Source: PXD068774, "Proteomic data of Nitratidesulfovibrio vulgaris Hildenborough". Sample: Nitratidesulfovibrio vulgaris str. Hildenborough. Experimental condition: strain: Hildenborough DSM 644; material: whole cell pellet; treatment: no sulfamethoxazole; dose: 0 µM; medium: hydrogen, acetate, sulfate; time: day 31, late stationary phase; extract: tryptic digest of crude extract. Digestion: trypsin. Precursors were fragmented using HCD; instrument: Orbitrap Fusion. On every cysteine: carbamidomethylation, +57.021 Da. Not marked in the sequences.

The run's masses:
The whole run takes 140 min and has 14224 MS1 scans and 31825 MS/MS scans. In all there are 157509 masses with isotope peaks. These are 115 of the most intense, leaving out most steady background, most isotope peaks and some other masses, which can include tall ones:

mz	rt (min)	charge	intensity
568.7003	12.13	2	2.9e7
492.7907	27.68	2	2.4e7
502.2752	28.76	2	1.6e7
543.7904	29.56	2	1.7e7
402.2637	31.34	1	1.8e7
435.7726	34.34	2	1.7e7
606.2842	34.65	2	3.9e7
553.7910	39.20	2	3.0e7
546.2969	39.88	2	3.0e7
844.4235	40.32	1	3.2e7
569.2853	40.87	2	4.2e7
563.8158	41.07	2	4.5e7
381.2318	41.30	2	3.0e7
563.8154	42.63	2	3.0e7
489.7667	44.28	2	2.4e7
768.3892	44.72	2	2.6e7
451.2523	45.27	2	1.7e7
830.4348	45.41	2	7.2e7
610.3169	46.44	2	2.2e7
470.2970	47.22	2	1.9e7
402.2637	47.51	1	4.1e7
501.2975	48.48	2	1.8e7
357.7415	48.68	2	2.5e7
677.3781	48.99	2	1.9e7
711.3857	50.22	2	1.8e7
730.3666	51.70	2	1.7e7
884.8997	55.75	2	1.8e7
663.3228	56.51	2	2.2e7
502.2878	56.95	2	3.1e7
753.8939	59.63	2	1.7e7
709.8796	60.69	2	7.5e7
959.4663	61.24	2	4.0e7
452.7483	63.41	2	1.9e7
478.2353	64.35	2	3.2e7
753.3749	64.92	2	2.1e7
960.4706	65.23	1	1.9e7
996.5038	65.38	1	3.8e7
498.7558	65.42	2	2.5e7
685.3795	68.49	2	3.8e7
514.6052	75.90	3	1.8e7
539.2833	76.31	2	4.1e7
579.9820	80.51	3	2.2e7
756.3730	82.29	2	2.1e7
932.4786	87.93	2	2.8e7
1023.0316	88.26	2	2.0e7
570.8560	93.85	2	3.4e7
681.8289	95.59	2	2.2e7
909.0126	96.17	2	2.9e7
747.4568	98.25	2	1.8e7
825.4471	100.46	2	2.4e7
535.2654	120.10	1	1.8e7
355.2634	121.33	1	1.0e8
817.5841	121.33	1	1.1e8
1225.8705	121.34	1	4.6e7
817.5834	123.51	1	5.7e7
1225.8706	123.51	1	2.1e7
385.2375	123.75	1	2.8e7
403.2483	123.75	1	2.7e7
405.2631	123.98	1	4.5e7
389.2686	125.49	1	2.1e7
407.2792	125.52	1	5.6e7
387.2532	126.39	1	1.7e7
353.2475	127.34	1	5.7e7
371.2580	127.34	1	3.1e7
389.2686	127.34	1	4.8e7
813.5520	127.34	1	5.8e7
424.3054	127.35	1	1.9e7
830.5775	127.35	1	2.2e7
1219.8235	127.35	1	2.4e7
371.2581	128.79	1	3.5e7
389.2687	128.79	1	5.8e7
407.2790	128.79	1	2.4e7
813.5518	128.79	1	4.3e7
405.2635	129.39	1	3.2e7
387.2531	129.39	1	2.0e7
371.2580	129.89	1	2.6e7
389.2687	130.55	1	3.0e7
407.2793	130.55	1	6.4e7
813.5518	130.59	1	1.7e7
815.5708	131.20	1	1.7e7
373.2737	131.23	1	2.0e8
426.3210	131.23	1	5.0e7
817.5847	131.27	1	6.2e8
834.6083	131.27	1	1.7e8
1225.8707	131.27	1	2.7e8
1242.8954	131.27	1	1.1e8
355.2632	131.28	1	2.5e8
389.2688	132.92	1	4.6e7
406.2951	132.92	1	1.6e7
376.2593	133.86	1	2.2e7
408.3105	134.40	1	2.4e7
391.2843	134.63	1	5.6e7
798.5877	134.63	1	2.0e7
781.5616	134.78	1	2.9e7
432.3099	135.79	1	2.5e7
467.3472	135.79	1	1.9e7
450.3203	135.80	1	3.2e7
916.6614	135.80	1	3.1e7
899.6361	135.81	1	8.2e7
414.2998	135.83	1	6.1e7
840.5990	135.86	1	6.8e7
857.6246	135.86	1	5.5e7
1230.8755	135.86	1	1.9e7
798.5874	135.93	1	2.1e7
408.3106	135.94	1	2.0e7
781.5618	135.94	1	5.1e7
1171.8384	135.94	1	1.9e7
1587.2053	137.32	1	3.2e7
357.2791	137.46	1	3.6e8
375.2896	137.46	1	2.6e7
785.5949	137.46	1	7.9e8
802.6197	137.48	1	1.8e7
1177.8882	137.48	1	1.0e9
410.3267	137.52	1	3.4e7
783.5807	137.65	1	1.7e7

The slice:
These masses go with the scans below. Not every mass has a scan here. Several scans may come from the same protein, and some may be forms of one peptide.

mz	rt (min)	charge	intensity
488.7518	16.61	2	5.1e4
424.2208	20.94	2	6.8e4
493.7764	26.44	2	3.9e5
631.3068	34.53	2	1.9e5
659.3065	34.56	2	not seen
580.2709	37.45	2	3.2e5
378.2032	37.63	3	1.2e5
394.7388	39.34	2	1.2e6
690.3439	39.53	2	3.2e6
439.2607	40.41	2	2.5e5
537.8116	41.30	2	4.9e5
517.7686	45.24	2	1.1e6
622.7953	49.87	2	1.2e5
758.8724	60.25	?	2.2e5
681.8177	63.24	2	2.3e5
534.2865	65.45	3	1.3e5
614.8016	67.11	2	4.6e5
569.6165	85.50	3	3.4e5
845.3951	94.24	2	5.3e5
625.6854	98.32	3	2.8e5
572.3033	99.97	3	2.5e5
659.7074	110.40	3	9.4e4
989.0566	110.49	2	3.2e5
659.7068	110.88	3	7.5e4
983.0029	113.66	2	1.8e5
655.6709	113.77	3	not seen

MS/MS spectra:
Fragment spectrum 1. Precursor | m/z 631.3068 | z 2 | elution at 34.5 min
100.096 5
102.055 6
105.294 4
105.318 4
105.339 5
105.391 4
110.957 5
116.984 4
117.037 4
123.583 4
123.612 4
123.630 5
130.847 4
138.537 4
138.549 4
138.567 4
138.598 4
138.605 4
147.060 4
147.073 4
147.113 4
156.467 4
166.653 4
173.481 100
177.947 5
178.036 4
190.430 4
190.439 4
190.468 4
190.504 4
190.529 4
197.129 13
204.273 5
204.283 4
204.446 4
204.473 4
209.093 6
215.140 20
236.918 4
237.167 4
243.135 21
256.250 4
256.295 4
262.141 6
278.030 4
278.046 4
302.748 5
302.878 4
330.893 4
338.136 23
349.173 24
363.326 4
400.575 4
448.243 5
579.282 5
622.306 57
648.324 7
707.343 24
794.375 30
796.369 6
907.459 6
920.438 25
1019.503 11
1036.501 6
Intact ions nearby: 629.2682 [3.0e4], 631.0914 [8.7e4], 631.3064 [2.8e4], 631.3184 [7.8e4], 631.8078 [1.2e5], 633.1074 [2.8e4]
Call: QPELSGAMVSDK (99%)
Source protein: Cysteine-rich domain protein (DVU_1783, Q72B55)
Fragment matches: 147.113 y1, 262.141 y2, 349.173 y3, 448.243 y4, 579.282 y5, 707.343 y7, 794.375 y8, 907.459 y9, 1036.501 y10, 209.093 b2-NH3, 338.136 b3-NH3, 796.369 b8-H2O, 622.306 prec-H2O++, 102.055 immonium E

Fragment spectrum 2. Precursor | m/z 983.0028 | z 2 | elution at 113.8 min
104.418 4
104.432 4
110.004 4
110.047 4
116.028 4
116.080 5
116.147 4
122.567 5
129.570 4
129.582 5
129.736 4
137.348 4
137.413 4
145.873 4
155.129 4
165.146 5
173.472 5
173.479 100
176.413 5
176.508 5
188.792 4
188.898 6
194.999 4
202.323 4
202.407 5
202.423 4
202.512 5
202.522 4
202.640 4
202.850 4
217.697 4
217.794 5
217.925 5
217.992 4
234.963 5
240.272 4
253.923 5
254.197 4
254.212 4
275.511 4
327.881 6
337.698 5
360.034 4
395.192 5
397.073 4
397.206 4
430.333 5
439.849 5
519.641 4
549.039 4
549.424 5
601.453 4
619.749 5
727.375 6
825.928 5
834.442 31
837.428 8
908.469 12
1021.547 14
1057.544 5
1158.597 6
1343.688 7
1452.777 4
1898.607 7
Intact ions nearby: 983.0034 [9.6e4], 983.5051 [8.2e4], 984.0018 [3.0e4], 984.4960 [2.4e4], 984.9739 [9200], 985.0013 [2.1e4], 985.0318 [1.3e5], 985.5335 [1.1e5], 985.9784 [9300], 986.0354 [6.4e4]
Call: (-17.03)-QSVPVQGQHLASFLWER (90%)
Source protein: Cysteine-rich domain protein (DVU_1783, Q72B55)
Fragment matches: 837.428 y6, 908.469 y7, 1021.547 y8, 1158.597 y9, 1343.688 y11, 834.442 y14++, 395.192 b4, 1057.544 b10, 727.375 y12-H2O++, 825.928 y14-NH3++

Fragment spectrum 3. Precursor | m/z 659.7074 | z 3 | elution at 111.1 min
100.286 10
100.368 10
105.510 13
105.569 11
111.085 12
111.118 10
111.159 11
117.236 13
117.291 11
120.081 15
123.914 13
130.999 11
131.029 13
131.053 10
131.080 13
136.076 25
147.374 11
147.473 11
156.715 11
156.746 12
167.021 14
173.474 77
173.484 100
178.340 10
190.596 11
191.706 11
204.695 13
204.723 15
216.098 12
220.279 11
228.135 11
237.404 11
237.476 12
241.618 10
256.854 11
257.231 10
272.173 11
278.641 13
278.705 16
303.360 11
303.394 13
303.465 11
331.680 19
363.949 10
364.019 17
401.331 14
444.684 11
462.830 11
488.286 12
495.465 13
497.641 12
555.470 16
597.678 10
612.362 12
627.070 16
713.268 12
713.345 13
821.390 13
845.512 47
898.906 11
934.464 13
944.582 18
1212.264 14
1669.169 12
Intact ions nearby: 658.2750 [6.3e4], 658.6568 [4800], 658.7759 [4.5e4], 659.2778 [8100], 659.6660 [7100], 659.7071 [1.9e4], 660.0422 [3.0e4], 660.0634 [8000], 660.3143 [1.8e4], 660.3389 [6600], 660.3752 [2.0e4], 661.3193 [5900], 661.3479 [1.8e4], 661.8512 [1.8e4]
Call: INFADPYIVVGQTVLLSK (90%)
Source protein: Amino acid ABC transporter, periplasmic amino acid-binding protein (DVU_0966, Q72DG3)
Fragment matches: 845.512 y8, 944.582 y9, 228.135 b2, 821.390 b7, 934.464 b8, 120.081 immonium F, 136.076 immonium Y

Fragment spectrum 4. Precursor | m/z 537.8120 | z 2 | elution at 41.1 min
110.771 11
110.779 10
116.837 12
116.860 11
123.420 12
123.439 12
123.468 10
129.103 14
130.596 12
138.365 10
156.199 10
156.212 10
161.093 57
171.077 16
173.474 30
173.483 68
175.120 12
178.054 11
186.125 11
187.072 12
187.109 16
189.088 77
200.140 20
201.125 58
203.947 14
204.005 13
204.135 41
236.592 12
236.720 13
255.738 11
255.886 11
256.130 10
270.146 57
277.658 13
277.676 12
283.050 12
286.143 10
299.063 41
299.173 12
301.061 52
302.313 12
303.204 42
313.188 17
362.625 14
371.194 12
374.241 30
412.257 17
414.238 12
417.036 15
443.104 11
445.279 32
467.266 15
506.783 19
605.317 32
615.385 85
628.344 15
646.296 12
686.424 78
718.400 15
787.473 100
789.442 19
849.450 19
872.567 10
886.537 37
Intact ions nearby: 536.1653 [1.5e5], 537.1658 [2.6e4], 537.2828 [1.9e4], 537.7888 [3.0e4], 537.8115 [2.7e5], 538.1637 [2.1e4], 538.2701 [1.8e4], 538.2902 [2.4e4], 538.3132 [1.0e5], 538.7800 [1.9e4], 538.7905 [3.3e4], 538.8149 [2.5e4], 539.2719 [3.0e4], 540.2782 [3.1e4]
Call: TSVTAGLAAVGK (99%)
Source protein: Iron-sulfur cluster-binding/ATPase domain protein (DVU_2103, Q72A94)
Fragment matches: 204.135 y2, 303.204 y3, 374.241 y4, 445.279 y5, 615.385 y7, 686.424 y8, 787.473 y9, 886.537 y10, 189.088 b2, 129.103 y1-H2O, 186.125 y2-H2O, 187.109 y2-NH3, 171.077 b2-H2O, 270.146 b3-H2O, 371.194 b4-H2O, 161.093 a2, 201.125 int(VT), 299.173 int(AAVG), 313.188 int(AGLA)
Probable second peptide in the scan: ADVALSELEK/2 at m/z 537.79, with 187.072 b2, 286.143 b3, 605.317 y5, 718.400 y6, 789.442 y7

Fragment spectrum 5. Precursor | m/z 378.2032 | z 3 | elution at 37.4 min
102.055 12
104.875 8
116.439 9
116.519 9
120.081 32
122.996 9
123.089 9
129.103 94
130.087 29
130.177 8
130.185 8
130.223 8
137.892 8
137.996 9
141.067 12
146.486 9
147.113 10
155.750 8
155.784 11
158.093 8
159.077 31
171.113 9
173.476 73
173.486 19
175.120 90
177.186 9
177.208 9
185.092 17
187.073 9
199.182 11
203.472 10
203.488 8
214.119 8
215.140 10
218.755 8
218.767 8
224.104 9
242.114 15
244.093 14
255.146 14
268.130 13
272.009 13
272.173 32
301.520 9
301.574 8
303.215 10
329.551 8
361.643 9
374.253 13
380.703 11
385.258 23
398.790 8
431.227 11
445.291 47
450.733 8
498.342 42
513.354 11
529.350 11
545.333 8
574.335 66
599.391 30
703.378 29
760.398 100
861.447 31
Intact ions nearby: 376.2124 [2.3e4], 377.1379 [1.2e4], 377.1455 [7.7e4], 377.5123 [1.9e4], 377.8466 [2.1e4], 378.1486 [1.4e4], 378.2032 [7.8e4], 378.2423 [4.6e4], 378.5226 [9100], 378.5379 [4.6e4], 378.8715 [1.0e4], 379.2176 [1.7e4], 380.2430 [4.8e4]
Call: LGTTGEEAAKR (99%)
Source protein: Amino acid ABC transporter, periplasmic amino acid-binding protein (DVU_0966, Q72DG3)
Fragment matches: 175.120 y1, 303.215 y2, 374.253 y3, 445.291 y4, 574.335 y5, 703.378 y6, 760.398 y7, 380.703 y7++, 861.447 y8, 431.227 y8++, 171.113 b2, 158.093 y1-NH3, 102.055 immonium E

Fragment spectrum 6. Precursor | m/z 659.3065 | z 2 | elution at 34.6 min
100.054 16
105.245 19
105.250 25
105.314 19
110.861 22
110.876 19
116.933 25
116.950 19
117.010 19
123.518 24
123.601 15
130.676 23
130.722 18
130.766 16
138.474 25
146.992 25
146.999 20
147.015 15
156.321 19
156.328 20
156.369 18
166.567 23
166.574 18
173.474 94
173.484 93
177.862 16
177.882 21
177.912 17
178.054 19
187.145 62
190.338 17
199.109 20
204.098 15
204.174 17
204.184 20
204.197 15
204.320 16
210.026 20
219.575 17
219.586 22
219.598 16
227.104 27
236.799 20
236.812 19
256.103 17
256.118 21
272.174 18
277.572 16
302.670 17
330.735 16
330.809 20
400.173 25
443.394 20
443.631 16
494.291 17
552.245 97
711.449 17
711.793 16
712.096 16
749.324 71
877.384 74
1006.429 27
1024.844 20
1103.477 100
Call: TLPEQDSGEWR (90%)
Source protein: Iron-sulfur cluster-binding/ATPase domain protein (DVU_2103, Q72A94)
Fragment matches: 749.324 y6, 877.384 y7, 1006.429 y8, 1103.477 y9, 552.245 y9++, 187.145 a2

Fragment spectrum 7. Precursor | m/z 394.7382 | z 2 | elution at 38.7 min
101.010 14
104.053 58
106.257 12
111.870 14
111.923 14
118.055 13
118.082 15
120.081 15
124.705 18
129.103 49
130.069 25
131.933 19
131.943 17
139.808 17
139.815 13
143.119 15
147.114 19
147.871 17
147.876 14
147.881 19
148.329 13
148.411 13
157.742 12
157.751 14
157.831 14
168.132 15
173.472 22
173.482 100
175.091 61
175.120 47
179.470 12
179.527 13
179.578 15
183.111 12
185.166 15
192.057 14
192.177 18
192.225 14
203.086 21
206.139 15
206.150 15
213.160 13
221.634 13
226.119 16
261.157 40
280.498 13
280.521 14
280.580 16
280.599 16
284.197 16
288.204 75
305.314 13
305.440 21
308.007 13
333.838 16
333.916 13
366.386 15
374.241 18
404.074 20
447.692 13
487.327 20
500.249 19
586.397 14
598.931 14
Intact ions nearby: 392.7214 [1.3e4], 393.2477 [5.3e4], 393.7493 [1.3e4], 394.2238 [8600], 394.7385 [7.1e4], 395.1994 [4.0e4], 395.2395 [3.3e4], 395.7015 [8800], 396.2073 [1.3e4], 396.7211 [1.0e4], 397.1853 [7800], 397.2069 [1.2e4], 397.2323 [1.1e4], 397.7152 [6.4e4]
Call: MAVLLNK (99%)
Source protein: Iron-sulfur cluster-binding/ATPase domain protein (DVU_2103, Q72A94)
Fragment matches: 147.114 y1, 261.157 y2, 374.241 y3, 487.327 y4, 586.397 y5, 203.086 b2, 129.103 y1-H2O, 175.091 a2, 104.053 immonium M

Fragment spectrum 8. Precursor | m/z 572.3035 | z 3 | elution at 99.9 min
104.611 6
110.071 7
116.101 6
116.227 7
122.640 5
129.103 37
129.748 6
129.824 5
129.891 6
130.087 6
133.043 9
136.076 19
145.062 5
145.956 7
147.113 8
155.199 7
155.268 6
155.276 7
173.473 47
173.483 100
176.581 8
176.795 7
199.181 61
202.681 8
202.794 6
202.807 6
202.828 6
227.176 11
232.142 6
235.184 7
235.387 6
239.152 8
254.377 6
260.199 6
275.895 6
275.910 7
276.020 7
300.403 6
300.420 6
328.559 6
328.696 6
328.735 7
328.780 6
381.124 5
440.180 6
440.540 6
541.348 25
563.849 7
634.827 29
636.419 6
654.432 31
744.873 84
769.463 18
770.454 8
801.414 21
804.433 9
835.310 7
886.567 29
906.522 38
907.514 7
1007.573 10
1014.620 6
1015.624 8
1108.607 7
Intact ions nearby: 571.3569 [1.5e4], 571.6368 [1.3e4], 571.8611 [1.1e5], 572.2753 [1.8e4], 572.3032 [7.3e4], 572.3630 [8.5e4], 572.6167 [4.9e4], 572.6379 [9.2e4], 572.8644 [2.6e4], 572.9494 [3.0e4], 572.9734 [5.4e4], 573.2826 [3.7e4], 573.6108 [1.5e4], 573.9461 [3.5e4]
Call: IIGYCTTHDLPLVGR (99%)
Source protein: Iron-sulfur cluster-binding/ATPase domain protein (DVU_2103, Q72A94)
Fragment matches: 232.142 y2, 541.348 y5, 654.432 y6, 769.463 y7, 906.522 y8, 1007.573 y9, 1108.607 y10, 634.827 y11++, 744.873 y13++, 801.414 y14++, 227.176 b2, 199.181 a2, 381.124 int(GYC), 110.071 immonium H, 133.043 immonium C(cam), 136.076 immonium Y

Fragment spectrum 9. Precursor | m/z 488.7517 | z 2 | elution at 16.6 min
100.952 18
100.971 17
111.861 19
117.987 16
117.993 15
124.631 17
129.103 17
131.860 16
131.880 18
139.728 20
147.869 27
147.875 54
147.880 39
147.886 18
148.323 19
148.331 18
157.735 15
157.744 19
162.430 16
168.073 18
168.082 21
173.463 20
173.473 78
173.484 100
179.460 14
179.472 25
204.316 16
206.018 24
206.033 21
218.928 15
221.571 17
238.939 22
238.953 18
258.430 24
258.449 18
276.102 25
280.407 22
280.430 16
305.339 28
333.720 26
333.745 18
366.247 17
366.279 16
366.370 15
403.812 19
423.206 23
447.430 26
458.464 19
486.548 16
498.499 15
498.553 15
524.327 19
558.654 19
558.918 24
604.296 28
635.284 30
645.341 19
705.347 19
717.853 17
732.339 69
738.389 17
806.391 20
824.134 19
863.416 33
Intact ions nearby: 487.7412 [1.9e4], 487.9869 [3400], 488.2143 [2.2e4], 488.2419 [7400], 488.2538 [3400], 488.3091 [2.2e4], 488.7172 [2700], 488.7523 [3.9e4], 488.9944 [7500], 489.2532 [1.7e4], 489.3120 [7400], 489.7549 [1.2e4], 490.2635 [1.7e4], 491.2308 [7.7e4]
Call: LGTTGEEAAK (90%)
Source protein: Amino acid ABC transporter, periplasmic amino acid-binding protein (DVU_0966, Q72DG3)
Fragment matches: 604.296 y6, 705.347 y7, 806.391 y8, 863.416 y9, 129.103 y1-H2O, 423.206 y9-H2O++

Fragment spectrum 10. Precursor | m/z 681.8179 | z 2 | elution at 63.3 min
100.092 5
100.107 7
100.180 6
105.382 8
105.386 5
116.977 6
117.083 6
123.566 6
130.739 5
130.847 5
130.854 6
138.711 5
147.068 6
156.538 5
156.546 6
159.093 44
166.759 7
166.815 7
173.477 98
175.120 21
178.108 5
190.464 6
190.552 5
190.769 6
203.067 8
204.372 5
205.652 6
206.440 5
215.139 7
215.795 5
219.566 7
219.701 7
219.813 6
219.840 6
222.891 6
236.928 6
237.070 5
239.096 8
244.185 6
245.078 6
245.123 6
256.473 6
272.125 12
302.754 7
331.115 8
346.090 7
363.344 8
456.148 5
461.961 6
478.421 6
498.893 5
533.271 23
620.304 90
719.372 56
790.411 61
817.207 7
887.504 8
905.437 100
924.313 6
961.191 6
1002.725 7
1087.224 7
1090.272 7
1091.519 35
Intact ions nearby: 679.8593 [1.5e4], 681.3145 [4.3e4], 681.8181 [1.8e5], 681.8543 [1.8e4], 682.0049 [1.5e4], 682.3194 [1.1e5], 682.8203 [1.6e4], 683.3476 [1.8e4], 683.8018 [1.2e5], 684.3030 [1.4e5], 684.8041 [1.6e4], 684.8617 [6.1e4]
Call: GDVWDAVSSVGDR (99%)
Source protein: Yip1 domain-containing protein (DVU_0859, Q72DS0)
Fragment matches: 175.120 y1, 533.271 y5, 620.304 y6, 719.372 y7, 790.411 y8, 905.437 y9, 1091.519 y10, 272.125 b3, 159.093 immonium W

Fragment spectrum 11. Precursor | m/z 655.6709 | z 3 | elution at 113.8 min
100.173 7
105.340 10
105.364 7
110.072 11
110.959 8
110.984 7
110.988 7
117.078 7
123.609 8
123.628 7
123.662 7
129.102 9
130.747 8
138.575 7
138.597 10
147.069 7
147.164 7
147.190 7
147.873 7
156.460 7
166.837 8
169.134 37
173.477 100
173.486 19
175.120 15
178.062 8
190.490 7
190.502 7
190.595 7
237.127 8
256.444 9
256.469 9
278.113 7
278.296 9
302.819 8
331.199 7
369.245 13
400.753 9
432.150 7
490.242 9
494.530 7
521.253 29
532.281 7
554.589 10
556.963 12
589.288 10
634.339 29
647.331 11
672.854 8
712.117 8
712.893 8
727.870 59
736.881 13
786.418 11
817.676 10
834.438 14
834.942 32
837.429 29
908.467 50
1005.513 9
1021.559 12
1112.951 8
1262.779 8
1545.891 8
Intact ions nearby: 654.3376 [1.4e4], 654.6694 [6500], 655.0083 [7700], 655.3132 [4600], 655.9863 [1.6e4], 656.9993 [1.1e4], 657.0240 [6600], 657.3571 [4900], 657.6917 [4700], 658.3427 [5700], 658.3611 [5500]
The same neutral mass as scan 2, at another charge and at about the same time. Shared peaks include scan 2's y6, y7, y8 and y14++.
Call: (-17.03)-QSVPVQGQHLASFLWER (90%)
Source protein: Cysteine-rich domain protein (DVU_1783, Q72B55)
Fragment matches: 175.120 y1, 490.242 y3, 837.429 y6, 908.467 y7, 1021.559 y8, 834.438 y14++, 727.870 y12-NH3++, 647.331 int(PVQGQH), 110.072 immonium H

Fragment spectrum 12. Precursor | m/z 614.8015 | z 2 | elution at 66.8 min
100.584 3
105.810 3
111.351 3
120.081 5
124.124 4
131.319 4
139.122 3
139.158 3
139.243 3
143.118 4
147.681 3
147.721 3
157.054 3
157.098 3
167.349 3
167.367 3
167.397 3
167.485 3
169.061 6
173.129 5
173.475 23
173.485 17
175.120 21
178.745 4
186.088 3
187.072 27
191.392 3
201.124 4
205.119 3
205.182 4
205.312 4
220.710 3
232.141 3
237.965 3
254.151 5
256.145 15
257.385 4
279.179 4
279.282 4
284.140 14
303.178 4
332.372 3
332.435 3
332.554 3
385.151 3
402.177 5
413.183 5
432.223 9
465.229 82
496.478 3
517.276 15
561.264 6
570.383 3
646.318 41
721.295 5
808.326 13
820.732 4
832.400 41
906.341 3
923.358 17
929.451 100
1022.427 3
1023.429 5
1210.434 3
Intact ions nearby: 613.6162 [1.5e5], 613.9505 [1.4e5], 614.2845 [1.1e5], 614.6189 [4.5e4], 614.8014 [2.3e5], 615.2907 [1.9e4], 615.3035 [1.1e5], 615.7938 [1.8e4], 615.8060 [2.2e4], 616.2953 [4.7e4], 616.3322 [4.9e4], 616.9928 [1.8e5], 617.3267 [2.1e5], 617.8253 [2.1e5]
Call: EGIPWENLDR (99%)
Source protein: Yip1 domain-containing protein (DVU_0859, Q72DS0)
Fragment matches: 175.120 y1, 517.276 y4, 646.318 y5, 832.400 y6, 929.451 y7, 465.229 y7++, 187.072 b2, 169.061 b2-H2O, 256.145 int(PW-CO), 284.140 int(PW), 413.183 int(PWE)
Probable second peptide in the scan: ANNFAVSLVDSCEEAGR/3 at m/z 613.62, with 186.088 b2, 232.141 y2, 303.178 y3, 432.223 y4, 561.264 y5, 721.295 y6, 808.326 y7, 923.358 y8, 1022.427 y9

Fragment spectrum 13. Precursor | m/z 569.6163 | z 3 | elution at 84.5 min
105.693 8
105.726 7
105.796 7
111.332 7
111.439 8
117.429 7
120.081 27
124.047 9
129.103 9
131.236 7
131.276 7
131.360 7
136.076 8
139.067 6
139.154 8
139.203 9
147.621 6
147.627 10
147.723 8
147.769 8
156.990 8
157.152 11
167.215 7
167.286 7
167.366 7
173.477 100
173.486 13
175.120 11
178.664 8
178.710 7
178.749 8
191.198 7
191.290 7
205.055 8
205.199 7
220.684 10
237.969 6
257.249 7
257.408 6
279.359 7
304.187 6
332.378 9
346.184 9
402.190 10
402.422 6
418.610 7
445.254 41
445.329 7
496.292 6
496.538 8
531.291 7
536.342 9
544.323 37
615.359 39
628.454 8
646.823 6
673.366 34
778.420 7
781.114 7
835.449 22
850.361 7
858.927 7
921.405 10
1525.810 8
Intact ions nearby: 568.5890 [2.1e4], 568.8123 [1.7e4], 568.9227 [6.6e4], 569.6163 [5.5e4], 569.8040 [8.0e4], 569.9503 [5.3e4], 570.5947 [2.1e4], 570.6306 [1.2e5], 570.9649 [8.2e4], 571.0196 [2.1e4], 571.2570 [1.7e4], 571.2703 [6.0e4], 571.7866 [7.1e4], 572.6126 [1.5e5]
Call: SFDKEADGALEVVNGR (90%)
Source protein: Amino acid ABC transporter, periplasmic amino acid-binding protein (DVU_0966, Q72DG3)
Fragment matches: 175.120 y1, 346.184 y3, 445.254 y4, 544.323 y5, 673.366 y6, 850.361 b8, 921.405 b9, 120.081 immonium F

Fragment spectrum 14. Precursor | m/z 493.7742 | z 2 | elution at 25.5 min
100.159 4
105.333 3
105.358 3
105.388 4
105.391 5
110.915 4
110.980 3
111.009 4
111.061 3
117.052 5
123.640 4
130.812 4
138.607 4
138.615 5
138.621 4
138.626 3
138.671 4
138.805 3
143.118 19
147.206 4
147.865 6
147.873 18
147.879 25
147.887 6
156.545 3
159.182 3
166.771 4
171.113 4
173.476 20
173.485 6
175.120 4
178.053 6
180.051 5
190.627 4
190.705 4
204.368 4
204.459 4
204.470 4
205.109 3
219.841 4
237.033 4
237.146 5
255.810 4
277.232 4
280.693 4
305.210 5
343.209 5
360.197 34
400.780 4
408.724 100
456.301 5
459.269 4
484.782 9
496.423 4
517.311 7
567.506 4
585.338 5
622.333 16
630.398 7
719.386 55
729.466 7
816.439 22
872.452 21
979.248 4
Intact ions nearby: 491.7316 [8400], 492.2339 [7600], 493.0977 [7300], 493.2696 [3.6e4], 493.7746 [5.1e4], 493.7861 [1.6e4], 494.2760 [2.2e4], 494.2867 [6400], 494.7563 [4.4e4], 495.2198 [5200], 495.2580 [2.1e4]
Call: AVPPYVQGR (99%)
Source protein: Yip1 domain-containing protein (DVU_0859, Q72DS0)
Fragment matches: 175.120 y1, 360.197 y3, 459.269 y4, 622.333 y5, 719.386 y6, 816.439 y7, 408.724 y7++, 171.113 b2, 143.118 a2

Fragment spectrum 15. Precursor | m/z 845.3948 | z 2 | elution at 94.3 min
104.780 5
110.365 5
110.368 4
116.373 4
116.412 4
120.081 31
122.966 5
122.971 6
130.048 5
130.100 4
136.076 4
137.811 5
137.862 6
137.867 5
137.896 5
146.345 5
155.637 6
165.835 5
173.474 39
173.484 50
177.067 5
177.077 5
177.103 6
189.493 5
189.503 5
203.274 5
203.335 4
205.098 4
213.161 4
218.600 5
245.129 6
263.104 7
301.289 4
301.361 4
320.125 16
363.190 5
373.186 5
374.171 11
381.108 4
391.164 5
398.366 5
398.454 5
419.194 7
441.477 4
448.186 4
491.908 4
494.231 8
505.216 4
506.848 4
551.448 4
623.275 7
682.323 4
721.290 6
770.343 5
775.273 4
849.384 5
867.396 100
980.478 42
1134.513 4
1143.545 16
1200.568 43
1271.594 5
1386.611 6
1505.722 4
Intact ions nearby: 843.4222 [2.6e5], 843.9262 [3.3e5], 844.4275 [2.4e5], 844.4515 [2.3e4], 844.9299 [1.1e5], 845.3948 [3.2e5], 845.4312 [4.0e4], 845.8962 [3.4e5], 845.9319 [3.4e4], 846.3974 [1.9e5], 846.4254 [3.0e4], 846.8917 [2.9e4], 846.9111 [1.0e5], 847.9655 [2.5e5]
Call: VGFDAGYLPFEMTDK (99%)
Source protein: Amino acid ABC transporter, periplasmic amino acid-binding protein (DVU_0966, Q72DG3)
Fragment matches: 363.190 y3, 494.231 y4, 623.275 y5, 770.343 y6, 867.396 y7, 980.478 y8, 1143.545 y9, 1200.568 y10, 1271.594 y11, 419.194 b4, 849.384 y7-H2O, 177.103 int(GF-CO), 205.098 int(GF), 245.129 int(PF), 263.104 int(FD), 320.125 int(GFD), 374.171 int(PFE), 391.164 int(GFDA), 505.216 int(PFEM), 721.290 int(PFEMTD), 120.081 immonium F, 136.076 immonium Y

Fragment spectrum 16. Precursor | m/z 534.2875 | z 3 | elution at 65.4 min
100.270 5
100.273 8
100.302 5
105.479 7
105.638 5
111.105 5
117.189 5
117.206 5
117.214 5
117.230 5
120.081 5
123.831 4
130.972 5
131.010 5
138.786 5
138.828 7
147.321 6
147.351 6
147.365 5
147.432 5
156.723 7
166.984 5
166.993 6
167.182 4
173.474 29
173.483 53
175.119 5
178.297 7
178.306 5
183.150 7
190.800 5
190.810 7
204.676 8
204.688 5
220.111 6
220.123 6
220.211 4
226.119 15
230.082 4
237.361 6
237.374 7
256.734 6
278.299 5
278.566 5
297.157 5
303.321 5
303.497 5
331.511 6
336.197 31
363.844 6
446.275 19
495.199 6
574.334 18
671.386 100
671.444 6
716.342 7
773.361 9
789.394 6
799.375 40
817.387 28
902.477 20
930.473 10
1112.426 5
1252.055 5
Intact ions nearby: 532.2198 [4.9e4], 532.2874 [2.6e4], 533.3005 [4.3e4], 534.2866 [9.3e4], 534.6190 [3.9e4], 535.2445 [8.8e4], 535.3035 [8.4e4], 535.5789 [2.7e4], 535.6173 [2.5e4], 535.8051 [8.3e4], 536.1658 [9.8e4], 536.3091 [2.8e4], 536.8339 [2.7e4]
Call: FRDPEATIPQAVTR (90%)
Source protein: Yip1 domain-containing protein (DVU_0859, Q72DS0)
Fragment matches: 175.119 y1, 446.275 y4, 574.334 y5, 671.386 y6, 336.197 y6++, 716.342 b6, 817.387 b7, 930.473 b8, 799.375 b7-H2O, 789.394 a7, 902.477 a8, 297.157 int(PQA), 120.081 immonium F

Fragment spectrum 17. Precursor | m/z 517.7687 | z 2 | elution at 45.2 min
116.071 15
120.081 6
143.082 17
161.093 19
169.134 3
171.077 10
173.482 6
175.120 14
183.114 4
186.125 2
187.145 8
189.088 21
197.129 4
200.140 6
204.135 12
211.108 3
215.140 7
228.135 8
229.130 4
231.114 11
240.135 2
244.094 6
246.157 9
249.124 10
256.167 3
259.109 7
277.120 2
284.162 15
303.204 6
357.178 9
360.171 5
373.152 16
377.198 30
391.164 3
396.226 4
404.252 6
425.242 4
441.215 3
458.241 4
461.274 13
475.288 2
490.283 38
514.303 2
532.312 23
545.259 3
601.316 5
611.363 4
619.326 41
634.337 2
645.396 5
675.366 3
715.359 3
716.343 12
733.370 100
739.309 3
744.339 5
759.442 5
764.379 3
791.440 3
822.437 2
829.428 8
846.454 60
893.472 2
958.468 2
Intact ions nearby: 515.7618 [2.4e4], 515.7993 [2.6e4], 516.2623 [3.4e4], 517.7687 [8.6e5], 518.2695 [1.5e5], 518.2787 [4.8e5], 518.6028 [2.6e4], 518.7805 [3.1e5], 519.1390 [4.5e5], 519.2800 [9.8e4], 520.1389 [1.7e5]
Call: STLNEIMAR (99%)
Source protein: Amino acid ABC transporter, periplasmic amino acid-binding protein (DVU_0966, Q72DG3)
Fragment matches: 175.120 y1, 246.157 y2, 377.198 y3, 490.283 y4, 619.326 y5, 733.370 y6, 846.454 y7, 189.088 b2, 545.259 b5, 229.130 y2-NH3, 360.171 y3-NH3, 601.316 y5-H2O, 715.359 y6-H2O, 716.343 y6-NH3, 829.428 y7-NH3, 171.077 b2-H2O, 284.162 b3-H2O, 161.093 a2, 187.145 int(TL-CO), 197.129 int(TL-H2O), 200.140 int(LN-CO), 215.140 int(TL), 228.135 int(LN), 244.094 int(NE), 357.178 int(LNE)

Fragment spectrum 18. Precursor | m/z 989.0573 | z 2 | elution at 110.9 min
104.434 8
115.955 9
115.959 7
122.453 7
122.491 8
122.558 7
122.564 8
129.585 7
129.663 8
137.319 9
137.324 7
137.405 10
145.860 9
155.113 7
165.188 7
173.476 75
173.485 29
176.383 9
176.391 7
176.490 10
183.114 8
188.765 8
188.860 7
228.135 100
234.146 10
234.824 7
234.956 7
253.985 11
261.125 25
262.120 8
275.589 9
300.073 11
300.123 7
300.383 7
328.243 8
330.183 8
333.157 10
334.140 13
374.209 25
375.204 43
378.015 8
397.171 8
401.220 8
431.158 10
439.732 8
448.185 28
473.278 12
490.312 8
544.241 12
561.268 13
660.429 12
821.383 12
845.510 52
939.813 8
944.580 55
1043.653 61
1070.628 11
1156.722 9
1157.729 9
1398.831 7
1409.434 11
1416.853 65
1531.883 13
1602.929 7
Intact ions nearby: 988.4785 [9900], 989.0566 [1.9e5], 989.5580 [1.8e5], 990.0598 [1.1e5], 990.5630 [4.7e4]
Same neutral mass as scan 3, at another charge and at about the same time. Shared peaks include scan 3's b2, b7, y8 and y9.
Call: INFADPYIVVGQTVLLSK (99%)
Source protein: Amino acid ABC transporter, periplasmic amino acid-binding protein (DVU_0966, Q72DG3)
Fragment matches: 234.146 y2, 660.429 y6, 845.510 y8, 944.580 y9, 1043.653 y10, 1156.722 y11, 1416.853 y13, 1531.883 y14, 1602.929 y15, 228.135 b2, 375.204 b3, 561.268 b5, 821.383 b7, 1398.831 y13-H2O, 544.241 b5-NH3, 261.125 int(PY), 262.120 int(NF), 333.157 int(NFA), 334.140 int(FAD), 374.209 int(PYI), 448.185 int(NFAD), 473.278 int(PYIV), 1157.729 y11 13C

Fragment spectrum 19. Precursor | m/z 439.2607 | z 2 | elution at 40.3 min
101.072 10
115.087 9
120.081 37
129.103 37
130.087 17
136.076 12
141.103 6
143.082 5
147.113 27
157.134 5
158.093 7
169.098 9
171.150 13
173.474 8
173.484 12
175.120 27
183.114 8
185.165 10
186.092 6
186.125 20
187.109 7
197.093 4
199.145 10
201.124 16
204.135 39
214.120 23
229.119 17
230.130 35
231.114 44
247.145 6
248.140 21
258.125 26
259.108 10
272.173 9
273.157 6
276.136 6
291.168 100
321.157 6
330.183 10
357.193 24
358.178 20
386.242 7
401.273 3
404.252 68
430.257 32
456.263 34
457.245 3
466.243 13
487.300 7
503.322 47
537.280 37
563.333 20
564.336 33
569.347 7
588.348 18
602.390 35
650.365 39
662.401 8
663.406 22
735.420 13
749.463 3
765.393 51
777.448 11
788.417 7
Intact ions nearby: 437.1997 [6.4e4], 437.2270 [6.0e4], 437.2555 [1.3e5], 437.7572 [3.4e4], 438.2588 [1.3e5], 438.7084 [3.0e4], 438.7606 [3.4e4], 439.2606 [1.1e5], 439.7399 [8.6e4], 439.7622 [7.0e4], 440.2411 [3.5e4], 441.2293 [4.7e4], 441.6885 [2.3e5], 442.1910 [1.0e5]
Call: QFVVISGK (99%)
Source protein: Iron-sulfur cluster-binding/ATPase domain protein (DVU_2103, Q72A94)
Fragment matches: 147.113 y1, 204.135 y2, 291.168 y3, 404.252 y4, 503.322 y5, 602.390 y6, 749.463 y7, 276.136 b2, 129.103 y1-H2O, 130.087 y1-NH3, 186.125 y2-H2O, 187.109 y2-NH3, 273.157 y3-H2O, 386.242 y4-H2O, 258.125 b2-H2O, 259.108 b2-NH3, 357.193 b3-H2O, 358.178 b3-NH3, 456.263 b4-H2O, 457.245 b4-NH3, 569.347 b5-H2O, 101.072 a1, 248.140 a2, 430.257 prec-H2O++, 171.150 int(VV-CO), 183.114 int(IS-H2O), 199.145 int(VV), 201.124 int(IS), 247.145 int(FV), 120.081 immonium F

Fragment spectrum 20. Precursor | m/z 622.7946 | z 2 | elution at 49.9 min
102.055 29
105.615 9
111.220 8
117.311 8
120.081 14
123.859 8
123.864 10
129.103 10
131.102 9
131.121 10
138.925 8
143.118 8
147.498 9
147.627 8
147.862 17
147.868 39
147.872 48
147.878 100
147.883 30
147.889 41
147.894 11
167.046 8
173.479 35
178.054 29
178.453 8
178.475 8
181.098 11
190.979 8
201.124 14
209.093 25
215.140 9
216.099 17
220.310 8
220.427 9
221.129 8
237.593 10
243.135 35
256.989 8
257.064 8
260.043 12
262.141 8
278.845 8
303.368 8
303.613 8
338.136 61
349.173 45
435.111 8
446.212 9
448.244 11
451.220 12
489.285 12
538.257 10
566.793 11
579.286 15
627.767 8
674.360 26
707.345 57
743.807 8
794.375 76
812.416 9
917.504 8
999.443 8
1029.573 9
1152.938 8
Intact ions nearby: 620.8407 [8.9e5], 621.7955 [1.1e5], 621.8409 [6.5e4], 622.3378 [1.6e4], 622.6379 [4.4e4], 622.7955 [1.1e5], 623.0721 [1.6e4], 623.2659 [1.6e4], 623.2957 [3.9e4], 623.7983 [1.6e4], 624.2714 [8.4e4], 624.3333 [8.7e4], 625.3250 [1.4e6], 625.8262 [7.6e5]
Compared with scan 1, the neutral mass is about 17.02 Da lighter. Shared peaks include that scan's y2, y3, y4, y5, y7 and y8.
Call: (-17.03)-QPELSGAMVSDK (99%)
Source protein: Cysteine-rich domain protein (DVU_1783, Q72B55)
Fragment matches: 262.141 y2, 349.173 y3, 448.244 y4, 579.286 y5, 707.345 y7, 794.375 y8, 209.093 b2, 338.136 b3, 451.220 b4, 538.257 b5, 129.103 y1-H2O, 181.098 a2, 216.099 int(SGA), 102.055 immonium E

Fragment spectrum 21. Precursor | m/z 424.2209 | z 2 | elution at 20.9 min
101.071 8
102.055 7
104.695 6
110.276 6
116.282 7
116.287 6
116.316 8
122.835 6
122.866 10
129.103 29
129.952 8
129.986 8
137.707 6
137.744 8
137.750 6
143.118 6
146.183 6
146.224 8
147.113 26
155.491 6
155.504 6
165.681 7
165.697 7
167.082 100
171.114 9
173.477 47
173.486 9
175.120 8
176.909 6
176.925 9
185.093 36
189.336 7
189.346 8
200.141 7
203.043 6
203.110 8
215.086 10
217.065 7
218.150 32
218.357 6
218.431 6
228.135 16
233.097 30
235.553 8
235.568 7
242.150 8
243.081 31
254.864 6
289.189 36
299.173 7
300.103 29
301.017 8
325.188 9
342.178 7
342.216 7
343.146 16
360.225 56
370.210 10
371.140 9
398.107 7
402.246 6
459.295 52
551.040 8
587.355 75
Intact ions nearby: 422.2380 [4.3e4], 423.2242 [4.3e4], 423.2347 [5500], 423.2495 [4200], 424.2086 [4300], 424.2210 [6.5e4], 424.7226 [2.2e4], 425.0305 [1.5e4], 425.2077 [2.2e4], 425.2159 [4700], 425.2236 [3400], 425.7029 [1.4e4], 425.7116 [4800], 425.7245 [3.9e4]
Call: EMGAVAAAK (99%)
Source protein: Cysteine-rich domain protein (DVU_1783, Q72B55)
Fragment matches: 147.113 y1, 218.150 y2, 289.189 y3, 360.225 y4, 459.295 y5, 587.355 y7, 129.103 y1-H2O, 200.141 y2-H2O, 342.216 y4-H2O, 243.081 b2-H2O, 300.103 b3-H2O, 371.140 b4-H2O, 102.055 a1, 233.097 a2, 228.135 int(GAV), 242.150 int(AVA), 299.173 int(GAVA)

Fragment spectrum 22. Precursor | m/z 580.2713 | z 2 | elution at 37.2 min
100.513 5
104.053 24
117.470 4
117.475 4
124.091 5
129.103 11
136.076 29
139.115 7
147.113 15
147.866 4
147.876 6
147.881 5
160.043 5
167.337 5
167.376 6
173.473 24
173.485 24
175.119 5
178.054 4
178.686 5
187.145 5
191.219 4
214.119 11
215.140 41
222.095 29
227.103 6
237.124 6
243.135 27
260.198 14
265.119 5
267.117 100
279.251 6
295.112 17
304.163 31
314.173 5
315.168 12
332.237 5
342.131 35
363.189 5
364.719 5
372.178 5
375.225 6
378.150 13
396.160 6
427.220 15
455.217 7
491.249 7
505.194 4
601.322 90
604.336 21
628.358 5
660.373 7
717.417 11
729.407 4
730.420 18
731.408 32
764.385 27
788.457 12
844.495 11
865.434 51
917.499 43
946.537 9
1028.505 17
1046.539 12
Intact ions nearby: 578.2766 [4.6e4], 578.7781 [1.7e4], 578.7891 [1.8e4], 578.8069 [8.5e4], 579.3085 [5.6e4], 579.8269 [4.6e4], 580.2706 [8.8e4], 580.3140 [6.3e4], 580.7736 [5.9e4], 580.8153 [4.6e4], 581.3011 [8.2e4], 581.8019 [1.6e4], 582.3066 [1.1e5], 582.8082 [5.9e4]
Call: MYTYPEDIK (99%)
Source protein: Cysteine-rich domain protein (DVU_1783, Q72B55)
Fragment matches: 147.113 y1, 260.198 y2, 375.225 y3, 601.322 y5, 764.385 y6, 865.434 y7, 1028.505 y8, 295.112 b2, 396.160 b3, 129.103 y1-H2O, 378.150 b3-H2O, 267.117 a2, 227.103 int(PE), 237.124 int(YT-CO), 265.119 int(YT), 342.131 int(PED), 455.217 int(PEDI), 505.194 int(YPED), 104.053 immonium M, 136.076 immonium Y

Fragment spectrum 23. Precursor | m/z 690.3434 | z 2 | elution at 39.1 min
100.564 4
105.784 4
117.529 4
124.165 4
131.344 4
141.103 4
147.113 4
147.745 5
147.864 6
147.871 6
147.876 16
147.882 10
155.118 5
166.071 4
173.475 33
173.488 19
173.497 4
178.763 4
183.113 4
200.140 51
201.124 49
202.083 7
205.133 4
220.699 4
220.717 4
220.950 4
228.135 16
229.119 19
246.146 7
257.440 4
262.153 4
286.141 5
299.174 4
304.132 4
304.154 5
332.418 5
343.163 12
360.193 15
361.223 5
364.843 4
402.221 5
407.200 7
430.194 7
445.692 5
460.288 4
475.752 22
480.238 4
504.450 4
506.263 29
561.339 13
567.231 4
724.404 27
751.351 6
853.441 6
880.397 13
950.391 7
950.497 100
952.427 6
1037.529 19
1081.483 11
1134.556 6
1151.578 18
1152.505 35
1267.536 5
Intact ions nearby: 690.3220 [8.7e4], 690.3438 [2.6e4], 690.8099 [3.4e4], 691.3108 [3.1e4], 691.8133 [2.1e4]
Call: DLNSPEYTVVSR (99%)
Source protein: Amino acid ABC transporter, periplasmic amino acid-binding protein (DVU_0966, Q72DG3)
Fragment matches: 262.153 y2, 361.223 y3, 460.288 y4, 561.339 y5, 724.404 y6, 853.441 y7, 950.497 y8, 475.752 y8++, 1037.529 y9, 1151.578 y10, 229.119 b2, 343.163 b3, 430.194 b4, 1134.556 y10-NH3, 201.124 a2, 200.140 int(LN-CO), 202.083 int(NS), 228.135 int(LN)

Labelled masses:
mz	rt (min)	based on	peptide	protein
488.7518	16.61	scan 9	LGTTGEEAAK	Amino acid ABC transporter, periplasmic amino acid-binding protein (Q72DG3)
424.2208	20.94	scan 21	EMGAVAAAK	Cysteine-rich domain protein (Q72B55)
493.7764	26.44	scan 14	AVPPYVQGR	Yip1 domain-containing protein (Q72DS0)
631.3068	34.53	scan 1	QPELSGAMVSDK	Cysteine-rich domain protein (Q72B55)
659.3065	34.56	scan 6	TLPEQDSGEWR	Iron-sulfur cluster-binding/ATPase domain protein (Q72A94)
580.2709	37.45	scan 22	MYTYPEDIK	Cysteine-rich domain protein (Q72B55)
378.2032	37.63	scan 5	LGTTGEEAAKR	Amino acid ABC transporter, periplasmic amino acid-binding protein (Q72DG3)
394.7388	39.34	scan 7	MAVLLNK	Iron-sulfur cluster-binding/ATPase domain protein (Q72A94)
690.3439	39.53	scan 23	DLNSPEYTVVSR	Amino acid ABC transporter, periplasmic amino acid-binding protein (Q72DG3)
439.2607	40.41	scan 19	QFVVISGK	Iron-sulfur cluster-binding/ATPase domain protein (Q72A94)
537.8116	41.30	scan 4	TSVTAGLAAVGK	Iron-sulfur cluster-binding/ATPase domain protein (Q72A94)
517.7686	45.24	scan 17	STLNEIMAR	Amino acid ABC transporter, periplasmic amino acid-binding protein (Q72DG3)
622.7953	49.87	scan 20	(-17.03)-QPELSGAMVSDK	Cysteine-rich domain protein (Q72B55)
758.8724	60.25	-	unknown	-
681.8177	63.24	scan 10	GDVWDAVSSVGDR	Yip1 domain-containing protein (Q72DS0)
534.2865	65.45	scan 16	FRDPEATIPQAVTR	Yip1 domain-containing protein (Q72DS0)
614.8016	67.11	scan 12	EGIPWENLDR	Yip1 domain-containing protein (Q72DS0)
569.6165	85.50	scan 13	SFDKEADGALEVVNGR	Amino acid ABC transporter, periplasmic amino acid-binding protein (Q72DG3)
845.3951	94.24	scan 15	VGFDAGYLPFEMTDK	Amino acid ABC transporter, periplasmic amino acid-binding protein (Q72DG3)
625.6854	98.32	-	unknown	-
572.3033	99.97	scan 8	IIGYCTTHDLPLVGR	Iron-sulfur cluster-binding/ATPase domain protein (Q72A94)
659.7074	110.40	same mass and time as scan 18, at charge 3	INFADPYIVVGQTVLLSK	Amino acid ABC transporter, periplasmic amino acid-binding protein (Q72DG3)
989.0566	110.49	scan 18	INFADPYIVVGQTVLLSK	Amino acid ABC transporter, periplasmic amino acid-binding protein (Q72DG3)
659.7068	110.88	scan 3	INFADPYIVVGQTVLLSK	Amino acid ABC transporter, periplasmic amino acid-binding protein (Q72DG3)
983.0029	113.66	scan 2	(-17.03)-QSVPVQGQHLASFLWER	Cysteine-rich domain protein (Q72B55)
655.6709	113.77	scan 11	(-17.03)-QSVPVQGQHLASFLWER	Cysteine-rich domain protein (Q72B55)

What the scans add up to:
- Scans 1, 2, 11, 20, 21 and 22: 4 peptides of Cysteine-rich domain protein (DVU_1783, Q72B55). These scans cover residues 1-9, 151-159, 190-201 and 231-247 of its 250 residues.
- Scans 3, 5, 9, 13, 15, 17, 18 and 23: 7 peptides of Amino acid ABC transporter, periplasmic amino acid-binding protein (DVU_0966, Q72DG3). These scans cover residues 31-39, 44-58, 117-134, 145-167 and 176-191 of its 272 residues.
- Scans 4, 6, 7, 8 and 19: 5 peptides of Iron-sulfur cluster-binding/ATPase domain protein (DVU_2103, Q72A94). These scans cover residues 3-10, 16-27, 216-222, 233-247 and 263-273 of its 287 residues.
- Scans 10, 12, 14 and 16: 4 peptides of Yip1 domain-containing protein (DVU_0859, Q72DS0). These scans cover residues 102-115, 222-230, 248-260 and 286-295 of its 491 residues.